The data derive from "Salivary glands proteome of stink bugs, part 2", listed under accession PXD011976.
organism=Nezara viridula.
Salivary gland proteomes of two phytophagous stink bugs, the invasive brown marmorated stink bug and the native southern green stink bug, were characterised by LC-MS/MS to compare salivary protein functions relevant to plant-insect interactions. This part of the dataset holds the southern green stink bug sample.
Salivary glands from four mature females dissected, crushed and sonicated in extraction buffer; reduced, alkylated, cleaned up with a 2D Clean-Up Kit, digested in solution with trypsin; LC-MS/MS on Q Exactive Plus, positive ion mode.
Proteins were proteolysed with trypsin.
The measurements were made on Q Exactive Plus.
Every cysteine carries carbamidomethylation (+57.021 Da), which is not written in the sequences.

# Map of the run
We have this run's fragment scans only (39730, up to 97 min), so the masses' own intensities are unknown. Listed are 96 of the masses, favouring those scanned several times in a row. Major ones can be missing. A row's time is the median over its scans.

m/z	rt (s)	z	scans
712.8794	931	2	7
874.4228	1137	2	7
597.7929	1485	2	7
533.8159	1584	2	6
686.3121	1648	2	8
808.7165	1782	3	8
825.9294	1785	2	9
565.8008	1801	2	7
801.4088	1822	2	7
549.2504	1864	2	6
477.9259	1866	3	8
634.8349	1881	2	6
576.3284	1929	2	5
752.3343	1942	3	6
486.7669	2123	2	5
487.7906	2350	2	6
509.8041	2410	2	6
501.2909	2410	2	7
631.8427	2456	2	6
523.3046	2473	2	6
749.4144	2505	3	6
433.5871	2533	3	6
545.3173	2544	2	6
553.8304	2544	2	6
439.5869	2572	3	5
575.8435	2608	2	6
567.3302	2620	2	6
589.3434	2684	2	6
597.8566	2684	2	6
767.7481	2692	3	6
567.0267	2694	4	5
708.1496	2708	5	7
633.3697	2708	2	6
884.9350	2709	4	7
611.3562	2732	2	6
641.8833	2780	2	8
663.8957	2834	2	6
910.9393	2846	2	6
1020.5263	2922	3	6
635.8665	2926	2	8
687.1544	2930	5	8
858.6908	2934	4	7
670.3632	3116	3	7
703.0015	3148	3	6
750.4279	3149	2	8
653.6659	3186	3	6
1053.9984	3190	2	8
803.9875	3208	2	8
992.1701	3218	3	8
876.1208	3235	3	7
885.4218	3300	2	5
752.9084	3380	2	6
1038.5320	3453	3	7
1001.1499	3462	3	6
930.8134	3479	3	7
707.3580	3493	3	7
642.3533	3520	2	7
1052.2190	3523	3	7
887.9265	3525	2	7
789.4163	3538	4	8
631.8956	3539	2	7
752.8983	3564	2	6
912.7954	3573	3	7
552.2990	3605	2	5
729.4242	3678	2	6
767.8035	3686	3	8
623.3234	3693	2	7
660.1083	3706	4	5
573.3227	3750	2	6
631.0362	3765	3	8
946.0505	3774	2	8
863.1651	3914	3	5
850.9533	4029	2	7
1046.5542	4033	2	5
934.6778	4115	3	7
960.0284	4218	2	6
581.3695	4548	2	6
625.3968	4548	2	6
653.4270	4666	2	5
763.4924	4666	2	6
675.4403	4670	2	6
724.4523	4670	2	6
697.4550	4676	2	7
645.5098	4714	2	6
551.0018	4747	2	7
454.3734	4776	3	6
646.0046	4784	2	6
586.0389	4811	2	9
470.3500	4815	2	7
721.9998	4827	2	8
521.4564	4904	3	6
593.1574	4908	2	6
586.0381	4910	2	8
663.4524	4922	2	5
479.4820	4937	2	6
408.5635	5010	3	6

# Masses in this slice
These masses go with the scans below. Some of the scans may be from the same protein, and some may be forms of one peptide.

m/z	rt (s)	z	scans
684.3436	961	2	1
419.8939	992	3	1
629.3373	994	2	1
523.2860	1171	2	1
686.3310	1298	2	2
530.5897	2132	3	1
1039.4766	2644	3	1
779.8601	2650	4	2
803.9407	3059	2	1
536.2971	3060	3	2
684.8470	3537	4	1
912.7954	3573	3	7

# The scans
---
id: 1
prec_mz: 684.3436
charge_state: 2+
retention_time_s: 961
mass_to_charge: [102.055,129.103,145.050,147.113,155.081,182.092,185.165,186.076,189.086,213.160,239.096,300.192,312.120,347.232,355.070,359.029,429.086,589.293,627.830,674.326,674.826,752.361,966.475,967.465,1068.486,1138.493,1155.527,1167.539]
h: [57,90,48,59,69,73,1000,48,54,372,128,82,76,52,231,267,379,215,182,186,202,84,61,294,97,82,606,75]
Peak labels:
147.113 y(1)
589.293 y(5)
752.361 y(6)
1068.486 y(9)
1155.527 y(10)
213.160 b(2)
300.192 b(3)
129.103 y(1)-H2O
1138.493 y(10)-NH3
185.165 a(2)
189.086 ST internal
102.055 imm E
Proposed sequence: VISTNTYNEAQK [99%]

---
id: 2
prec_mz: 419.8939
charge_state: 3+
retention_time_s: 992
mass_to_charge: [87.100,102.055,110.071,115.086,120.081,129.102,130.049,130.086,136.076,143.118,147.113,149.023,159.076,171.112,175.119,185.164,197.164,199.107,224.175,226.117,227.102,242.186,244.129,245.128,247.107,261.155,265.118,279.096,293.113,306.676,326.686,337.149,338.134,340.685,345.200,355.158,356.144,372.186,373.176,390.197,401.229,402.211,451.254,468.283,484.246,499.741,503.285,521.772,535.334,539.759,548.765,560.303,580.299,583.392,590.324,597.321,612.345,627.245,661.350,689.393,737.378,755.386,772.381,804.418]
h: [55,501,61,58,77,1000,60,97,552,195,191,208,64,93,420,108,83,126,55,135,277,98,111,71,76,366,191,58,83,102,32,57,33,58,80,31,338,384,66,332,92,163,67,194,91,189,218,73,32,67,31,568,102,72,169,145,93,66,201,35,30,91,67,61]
Peak labels:
147.113 y(1)
261.155 y(2)
390.197 y(3)
503.285 y(4)
560.303 y(5)
661.350 y(6)
242.186 b(2)
468.283 b(4)
597.321 b(5)
755.386 b(7)
129.102 y(1)-H2O
130.086 y(1)-NH3
244.129 y(2)-NH3
372.186 y(3)-H2O
373.176 y(3)-NH3
772.381 y(7)-H2O
499.741 y(9)-H2O 2+
224.175 b(2)-H2O
451.254 b(4)-NH3
580.299 b(5)-NH3
340.685 b(6)-H2O 2+
737.378 b(7)-H2O
338.134 PEE-H2O internal
356.144 PEE internal
102.055 imm E
Proposed sequence: KLPEETGIENK [99%]

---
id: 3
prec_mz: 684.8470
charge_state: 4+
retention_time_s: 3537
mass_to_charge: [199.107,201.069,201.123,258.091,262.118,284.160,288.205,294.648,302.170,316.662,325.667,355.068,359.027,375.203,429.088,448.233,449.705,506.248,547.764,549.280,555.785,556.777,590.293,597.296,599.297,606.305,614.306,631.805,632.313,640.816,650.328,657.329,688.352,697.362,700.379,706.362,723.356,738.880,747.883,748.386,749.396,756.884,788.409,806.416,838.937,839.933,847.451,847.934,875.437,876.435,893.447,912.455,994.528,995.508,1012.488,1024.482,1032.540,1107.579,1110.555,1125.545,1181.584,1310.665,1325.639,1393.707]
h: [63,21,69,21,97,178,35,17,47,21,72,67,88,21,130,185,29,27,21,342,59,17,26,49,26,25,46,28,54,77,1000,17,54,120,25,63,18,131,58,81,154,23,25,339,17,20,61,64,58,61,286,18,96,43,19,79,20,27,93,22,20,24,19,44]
Peak labels:
288.205 y(2)
448.233 y(3)
549.280 y(4)
650.328 y(5)
325.667 y(5) 2+
749.396 y(6)
375.203 y(6) 2+
806.416 y(7)
893.447 y(8)
1024.482 y(9)
1125.545 y(10)
201.123 b(2)
302.170 b(3)
706.362 b(13) 2+
632.313 y(5)-H2O
316.662 y(5)-H2O 2+
788.409 y(7)-H2O
875.437 y(8)-H2O
284.160 b(3)-H2O
1393.707 b(13)-H2O
697.362 b(13)-H2O 2+
847.934 b(16)-H2O 2+
199.107 TP internal
876.435 y(8)-H2O M+1
Proposed sequence: LSTPTYGDLNHLVSLTMSGVTTCLR [99%]

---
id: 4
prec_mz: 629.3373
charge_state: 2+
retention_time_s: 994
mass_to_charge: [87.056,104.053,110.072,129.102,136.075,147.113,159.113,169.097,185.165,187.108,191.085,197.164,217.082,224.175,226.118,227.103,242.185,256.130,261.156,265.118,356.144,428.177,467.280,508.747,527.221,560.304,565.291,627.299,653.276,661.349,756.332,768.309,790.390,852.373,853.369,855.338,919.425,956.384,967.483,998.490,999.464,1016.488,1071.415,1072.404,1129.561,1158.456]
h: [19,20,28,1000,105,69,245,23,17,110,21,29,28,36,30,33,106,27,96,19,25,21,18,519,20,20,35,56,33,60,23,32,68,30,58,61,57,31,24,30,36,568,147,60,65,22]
Same neutral mass as scan 2, in a different charge state and at about the same time. The peaks in common include scan 2's b(2), y(1), y(2), y(5) and y(6).
Peak labels:
147.113 y(1)
261.156 y(2)
560.304 y(5)
661.349 y(6)
790.390 y(7)
919.425 y(8)
1016.488 y(9)
508.747 y(9) 2+
1129.561 y(10)
565.291 y(10) 2+
242.185 b(2)
129.102 y(1)-H2O
998.490 y(9)-H2O
999.464 y(9)-NH3
224.175 b(2)-H2O
227.103 PE internal
356.144 PEE internal
627.299 PEETGI internal
87.056 imm N
Proposed sequence: KLPEETGIENK [99%]

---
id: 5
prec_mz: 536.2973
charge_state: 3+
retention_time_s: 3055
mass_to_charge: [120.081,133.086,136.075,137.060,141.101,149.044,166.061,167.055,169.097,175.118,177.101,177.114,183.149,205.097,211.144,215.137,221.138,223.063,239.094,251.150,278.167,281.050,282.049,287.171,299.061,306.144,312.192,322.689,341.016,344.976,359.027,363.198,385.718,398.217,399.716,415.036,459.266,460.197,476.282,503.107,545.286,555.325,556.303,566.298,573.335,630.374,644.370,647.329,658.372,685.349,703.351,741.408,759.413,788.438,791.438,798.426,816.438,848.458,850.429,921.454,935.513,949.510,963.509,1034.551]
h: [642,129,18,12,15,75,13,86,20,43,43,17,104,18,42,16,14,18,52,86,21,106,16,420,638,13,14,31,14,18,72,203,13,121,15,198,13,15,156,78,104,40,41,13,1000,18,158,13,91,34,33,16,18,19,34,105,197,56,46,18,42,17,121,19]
Peak labels:
175.118 y(1)
363.198 y(3)
476.282 y(4)
573.335 y(5)
287.171 y(5) 2+
644.370 y(6)
322.689 y(6) 2+
791.438 y(7)
848.458 y(8)
949.510 y(9)
251.150 b(2)
398.217 b(3)
545.286 b(4)
658.372 b(5)
759.413 b(6)
816.438 b(7)
963.509 b(8)
1034.551 b(9)
566.298 b(10) 2+
555.325 y(5)-H2O
556.303 y(5)-NH3
278.167 y(5)-H2O 2+
741.408 b(6)-H2O
798.426 b(7)-H2O
399.716 b(7)-H2O 2+
630.374 a(5)
788.438 a(7)
935.513 a(8)
141.101 AP-CO internal
169.097 AP internal
177.101 GF-CO internal
183.149 PL-CO internal
205.097 GF internal
211.144 PL internal
215.137 IT internal
306.144 TGF internal
312.192 PLT internal
120.081 imm F
Proposed sequence: LHFFITGFAPLTSR [99%]

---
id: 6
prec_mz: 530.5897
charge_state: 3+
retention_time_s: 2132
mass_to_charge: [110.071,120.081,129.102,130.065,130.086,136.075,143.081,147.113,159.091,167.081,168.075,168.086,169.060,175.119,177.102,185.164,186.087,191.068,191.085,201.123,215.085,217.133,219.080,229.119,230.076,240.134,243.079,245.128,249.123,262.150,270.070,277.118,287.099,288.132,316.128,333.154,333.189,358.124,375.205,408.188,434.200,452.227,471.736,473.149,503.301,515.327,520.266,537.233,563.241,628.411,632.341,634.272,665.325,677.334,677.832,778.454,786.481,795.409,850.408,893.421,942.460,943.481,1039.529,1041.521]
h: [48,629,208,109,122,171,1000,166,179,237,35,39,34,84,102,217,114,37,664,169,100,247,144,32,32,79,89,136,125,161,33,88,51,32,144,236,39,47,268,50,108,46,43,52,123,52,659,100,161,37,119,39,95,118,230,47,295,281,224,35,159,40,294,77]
Peak labels:
147.113 y(1)
375.205 y(3)
503.301 y(4)
632.341 y(5)
795.409 y(6)
942.460 y(7)
471.736 y(7) 2+
1039.529 y(8)
520.266 y(8) 2+
219.080 b(2)
129.102 y(1)-H2O
130.086 y(1)-NH3
677.334 y(11)-H2O 2+
677.832 y(11)-NH3 2+
191.085 a(2)
186.087 QG internal
217.133 FP-CO internal
245.128 FP internal
333.154 QGF internal
408.188 PFY internal
537.233 PFYE internal
665.325 PFYEK internal
120.081 imm F
136.075 imm Y
Proposed sequence: SMQGFPFYEKPMK [99%]

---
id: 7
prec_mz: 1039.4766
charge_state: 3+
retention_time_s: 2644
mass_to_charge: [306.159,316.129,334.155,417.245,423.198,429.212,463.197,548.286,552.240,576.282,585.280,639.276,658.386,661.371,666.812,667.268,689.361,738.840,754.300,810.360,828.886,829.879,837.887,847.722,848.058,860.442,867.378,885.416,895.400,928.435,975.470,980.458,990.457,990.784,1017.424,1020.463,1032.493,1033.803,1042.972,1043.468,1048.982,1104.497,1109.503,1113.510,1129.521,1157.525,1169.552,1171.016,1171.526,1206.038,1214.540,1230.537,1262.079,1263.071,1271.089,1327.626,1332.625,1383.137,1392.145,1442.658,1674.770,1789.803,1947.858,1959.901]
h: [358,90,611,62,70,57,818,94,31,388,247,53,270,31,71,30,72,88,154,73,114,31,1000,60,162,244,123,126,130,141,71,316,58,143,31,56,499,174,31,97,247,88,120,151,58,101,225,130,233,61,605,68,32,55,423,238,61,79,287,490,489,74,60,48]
Peak labels:
417.245 y(3)
658.386 y(5)
860.442 y(7)
975.470 y(8)
1032.493 y(9)
1169.552 y(10)
585.280 y(10) 2+
1332.625 y(11)
666.812 y(11) 2+
738.840 y(13) 2+
1674.770 y(15)
837.887 y(15) 2+
1789.803 y(16)
895.400 y(16) 2+
1959.901 y(18)
980.458 y(18) 2+
1048.982 y(19) 2+
1113.510 y(20) 2+
1171.016 y(21) 2+
1271.089 y(23) 2+
885.416 y(24) 3+
1392.145 y(25) 2+
928.435 y(25) 3+
990.457 y(26) 3+
334.155 b(2)
463.197 b(3)
576.282 b(4)
689.361 b(5)
1020.463 b(8)
1157.525 b(9)
1214.540 b(10)
1327.626 b(11)
1442.658 b(12)
1947.858 b(17)
1042.972 b(18) 2+
828.886 y(15)-H2O 2+
1104.497 y(20)-H2O 2+
1262.079 y(23)-H2O 2+
1383.137 y(25)-H2O 2+
306.159 a(2)
548.286 a(4)
661.371 a(5)
1033.803 precursor-NH3 3+
316.129 WE internal
423.198 HGID internal
429.212 WEI internal
990.784 y(26) 3+ M+1
1171.526 y(21) 2+ M+1
Proposed sequence: FWEIISDEHGIDPTGSYHGDSDLQLER [99%]

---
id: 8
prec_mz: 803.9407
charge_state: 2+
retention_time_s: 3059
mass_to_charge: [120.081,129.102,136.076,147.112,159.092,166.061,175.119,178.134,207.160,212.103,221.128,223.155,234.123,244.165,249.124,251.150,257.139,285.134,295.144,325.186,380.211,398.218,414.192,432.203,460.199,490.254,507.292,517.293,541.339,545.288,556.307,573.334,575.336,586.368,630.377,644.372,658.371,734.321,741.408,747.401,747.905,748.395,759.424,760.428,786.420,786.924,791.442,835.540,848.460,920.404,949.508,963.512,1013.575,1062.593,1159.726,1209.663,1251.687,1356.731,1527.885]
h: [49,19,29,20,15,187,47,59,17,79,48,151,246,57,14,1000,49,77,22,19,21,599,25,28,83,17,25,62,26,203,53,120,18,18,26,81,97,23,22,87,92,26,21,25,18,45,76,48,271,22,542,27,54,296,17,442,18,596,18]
Same neutral mass as scan 5, at another charge and at about the same time. Shared peaks include scan 5's b(6), b(8), y(1), y(5), y(6), y(7), y(8) and y(9).
Peak labels:
175.119 y(1)
573.334 y(5)
644.372 y(6)
791.442 y(7)
848.460 y(8)
949.508 y(9)
1062.593 y(10)
1209.663 y(11)
1356.731 y(12)
747.401 y(13) 2+
251.150 b(2)
398.218 b(3)
545.288 b(4)
658.371 b(5)
759.424 b(6)
963.512 b(8)
556.307 y(5)-NH3
380.211 b(3)-H2O
741.408 b(6)-H2O
223.155 a(2)
517.293 a(4)
630.377 a(5)
257.139 HF-CO internal
285.134 HF internal
295.144 FF internal
432.203 HFF internal
120.081 imm F
747.905 y(13) 2+ M+1
Proposed sequence: LHFFITGFAPLTSR [99%]

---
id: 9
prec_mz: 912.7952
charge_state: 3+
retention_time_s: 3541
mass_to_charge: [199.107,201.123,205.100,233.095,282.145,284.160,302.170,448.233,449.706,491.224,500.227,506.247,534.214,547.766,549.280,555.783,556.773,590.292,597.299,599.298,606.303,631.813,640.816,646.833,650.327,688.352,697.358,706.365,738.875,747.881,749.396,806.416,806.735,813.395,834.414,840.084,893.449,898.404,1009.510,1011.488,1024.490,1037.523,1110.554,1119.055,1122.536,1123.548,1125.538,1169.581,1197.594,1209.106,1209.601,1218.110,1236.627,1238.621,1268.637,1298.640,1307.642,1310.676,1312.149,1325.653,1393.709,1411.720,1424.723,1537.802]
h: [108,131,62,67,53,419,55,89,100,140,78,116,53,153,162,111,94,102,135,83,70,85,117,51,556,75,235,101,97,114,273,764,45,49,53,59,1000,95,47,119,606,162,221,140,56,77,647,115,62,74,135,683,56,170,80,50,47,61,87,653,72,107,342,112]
The same neutral mass as scan 3, at another charge and at about the same time. Recurring here: that scan's y(3), y(4), y(5), y(6), y(7), y(8), y(9) and y(10).
Peak labels:
448.233 y(3)
549.280 y(4)
650.327 y(5)
749.396 y(6)
806.416 y(7)
893.449 y(8)
1024.490 y(9)
1125.538 y(10)
1238.621 y(11)
1325.653 y(12)
1424.723 y(13)
1537.802 y(14)
1037.523 y(19) 2+
1119.055 y(20) 2+
1169.581 y(21) 2+
1218.110 y(22) 2+
1268.637 y(23) 2+
1312.149 y(24) 2+
201.123 b(2)
302.170 b(3)
1411.720 b(13)
706.365 b(13) 2+
1307.642 y(12)-H2O
1209.106 y(22)-H2O 2+
1209.601 y(22)-NH3 2+
284.160 b(3)-H2O
1393.709 b(13)-H2O
697.358 b(13)-H2O 2+
199.107 TP internal
205.100 TM-CO internal
233.095 TM internal
534.214 PTYGD internal
Proposed sequence: LSTPTYGDLNHLVSLTMSGVTTCLR [99%]

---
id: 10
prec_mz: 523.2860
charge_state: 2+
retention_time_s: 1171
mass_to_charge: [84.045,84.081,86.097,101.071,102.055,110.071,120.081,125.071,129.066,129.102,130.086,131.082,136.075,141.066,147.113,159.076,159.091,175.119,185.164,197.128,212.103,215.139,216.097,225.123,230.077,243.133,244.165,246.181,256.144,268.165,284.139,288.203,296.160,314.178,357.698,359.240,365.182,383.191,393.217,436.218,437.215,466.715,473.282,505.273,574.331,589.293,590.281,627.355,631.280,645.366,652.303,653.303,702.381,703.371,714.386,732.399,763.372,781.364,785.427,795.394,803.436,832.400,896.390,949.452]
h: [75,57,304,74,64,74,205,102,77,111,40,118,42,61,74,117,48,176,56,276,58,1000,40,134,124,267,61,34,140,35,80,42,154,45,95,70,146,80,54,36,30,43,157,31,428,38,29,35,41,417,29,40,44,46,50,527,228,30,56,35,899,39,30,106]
Peak labels:
175.119 y(1)
288.203 y(2)
359.240 y(3)
473.282 y(4)
574.331 y(5)
645.366 y(6)
732.399 y(7)
803.436 y(8)
243.133 b(2)
627.355 y(6)-H2O
714.386 y(7)-H2O
357.698 y(7)-H2O 2+
785.427 y(8)-H2O
393.217 y(8)-H2O 2+
225.123 b(2)-H2O
296.160 b(3)-H2O
383.191 b(4)-H2O
102.055 a(1)
215.139 a(2)
131.082 AS-CO internal
141.066 AS-H2O internal
159.076 AS internal
216.097 TN internal
84.045 imm E-H2O
86.097 imm L/I
Proposed sequence: EIASATNALR [99%]

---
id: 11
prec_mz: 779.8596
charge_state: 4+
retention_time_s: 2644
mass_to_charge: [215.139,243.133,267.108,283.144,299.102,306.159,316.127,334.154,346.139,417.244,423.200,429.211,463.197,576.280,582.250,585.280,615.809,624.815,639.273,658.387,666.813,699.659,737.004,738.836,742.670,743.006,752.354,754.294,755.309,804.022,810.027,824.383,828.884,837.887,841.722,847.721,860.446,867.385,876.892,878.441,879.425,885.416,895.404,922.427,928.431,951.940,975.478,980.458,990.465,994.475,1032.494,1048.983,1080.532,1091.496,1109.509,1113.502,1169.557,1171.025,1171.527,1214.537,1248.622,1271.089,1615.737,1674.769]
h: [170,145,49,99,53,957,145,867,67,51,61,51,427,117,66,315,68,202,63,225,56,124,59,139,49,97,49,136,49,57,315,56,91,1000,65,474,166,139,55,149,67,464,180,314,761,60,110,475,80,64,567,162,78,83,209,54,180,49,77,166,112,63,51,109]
The same neutral mass as scan 7, at another charge and at about the same time. The peaks in common include that scan's y(18) 2+, y(19) 2+, y(20) 2+, y(21) 2+, y(23) 2+, y(24) 3+, y(25) 3+ and y(26) 3+.
Peak labels:
417.244 y(3)
658.387 y(5)
860.446 y(7)
975.478 y(8)
1032.494 y(9)
1169.557 y(10)
585.280 y(10) 2+
666.813 y(11) 2+
738.836 y(13) 2+
1674.769 y(15)
837.887 y(15) 2+
895.404 y(16) 2+
951.940 y(17) 2+
980.458 y(18) 2+
1048.983 y(19) 2+
699.659 y(19) 3+
1113.502 y(20) 2+
742.670 y(20) 3+
1171.025 y(21) 2+
810.027 y(22) 3+
1271.089 y(23) 2+
847.721 y(23) 3+
885.416 y(24) 3+
928.431 y(25) 3+
990.465 y(26) 3+
334.154 b(2)
463.197 b(3)
576.280 b(4)
1214.537 b(10)
828.884 y(15)-H2O 2+
306.159 a(2)
215.139 EI-CO internal
243.133 EI internal
267.108 EH internal
316.127 WE internal
423.200 HGID internal
429.211 WEI internal
743.006 y(20) 3+ M+1
1171.527 y(21) 2+ M+1
Proposed sequence: FWEIISDEHGIDPTGSYHGDSDLQLER [99%]

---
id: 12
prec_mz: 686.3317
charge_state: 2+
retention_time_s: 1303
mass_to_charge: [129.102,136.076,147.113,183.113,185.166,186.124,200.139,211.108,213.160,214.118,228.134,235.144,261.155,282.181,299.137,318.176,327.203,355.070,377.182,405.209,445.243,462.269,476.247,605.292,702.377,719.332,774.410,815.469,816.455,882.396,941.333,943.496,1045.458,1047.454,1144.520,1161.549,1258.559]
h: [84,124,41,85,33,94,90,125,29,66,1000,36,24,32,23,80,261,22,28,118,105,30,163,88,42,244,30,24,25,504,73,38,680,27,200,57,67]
Peak labels:
147.113 y(1)
261.155 y(3)
318.176 y(4)
405.209 y(5)
476.247 y(6)
605.292 y(7)
719.332 y(8)
882.396 y(9)
1045.458 y(10)
1144.520 y(11)
1258.559 y(12)
228.134 b(2)
327.203 b(3)
129.102 y(1)-H2O
186.124 y(2)-H2O
211.108 b(2)-NH3
200.139 a(2)
214.118 NV internal
377.182 NVY internal
136.076 imm Y
Proposed sequence: INVYYNEASGGGK [99%]

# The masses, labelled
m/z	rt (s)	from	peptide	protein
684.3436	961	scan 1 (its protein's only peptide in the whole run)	VISTNTYNEAQK	RNA-binding protein 42 (A0A9P0HLB5) (rests on one peptide)
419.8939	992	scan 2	KLPEETGIENK	RRM domain-containing protein (A0A9P0E423)
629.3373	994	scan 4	KLPEETGIENK	RRM domain-containing protein (A0A9P0E423)
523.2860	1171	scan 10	EIASATNALR	RRM domain-containing protein (A0A9P0E423)
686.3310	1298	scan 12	INVYYNEASGGGK	a variant or close relative of Tubulin beta chain (A0A9P0E5Z5)
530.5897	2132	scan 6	SMQGFPFYEKPMK	RRM domain-containing protein (A0A9P0E423)
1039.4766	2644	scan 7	FWEIISDEHGIDPTGSYHGDSDLQLER	Tubulin beta chain (A0A9P0E5Z5)
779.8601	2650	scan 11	FWEIISDEHGIDPTGSYHGDSDLQLER	Tubulin beta chain (A0A9P0E5Z5)
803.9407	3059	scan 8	LHFFITGFAPLTSR	Tubulin beta chain (A0A9P0E5Z5)
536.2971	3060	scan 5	LHFFITGFAPLTSR	Tubulin beta chain (A0A9P0E5Z5)
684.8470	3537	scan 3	LSTPTYGDLNHLVSLTMSGVTTCLR	Tubulin beta chain (A0A9P0E5Z5)
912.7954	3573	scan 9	LSTPTYGDLNHLVSLTMSGVTTCLR	Tubulin beta chain (A0A9P0E5Z5)

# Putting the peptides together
- Scans 2, 4, 6 and 10: 3 peptides of RRM domain-containing protein (NEZAVI_LOCUS2358, A0A9P0E423). These scans cover residues 58-80 and 107-117 of its 233 residues.
- Scans 3, 5, 7, 8, 9, 11 and 12: 4 peptides of Tubulin beta chain (NEZAVI_LOCUS501, A0A9P0E5Z5) or of its close relatives.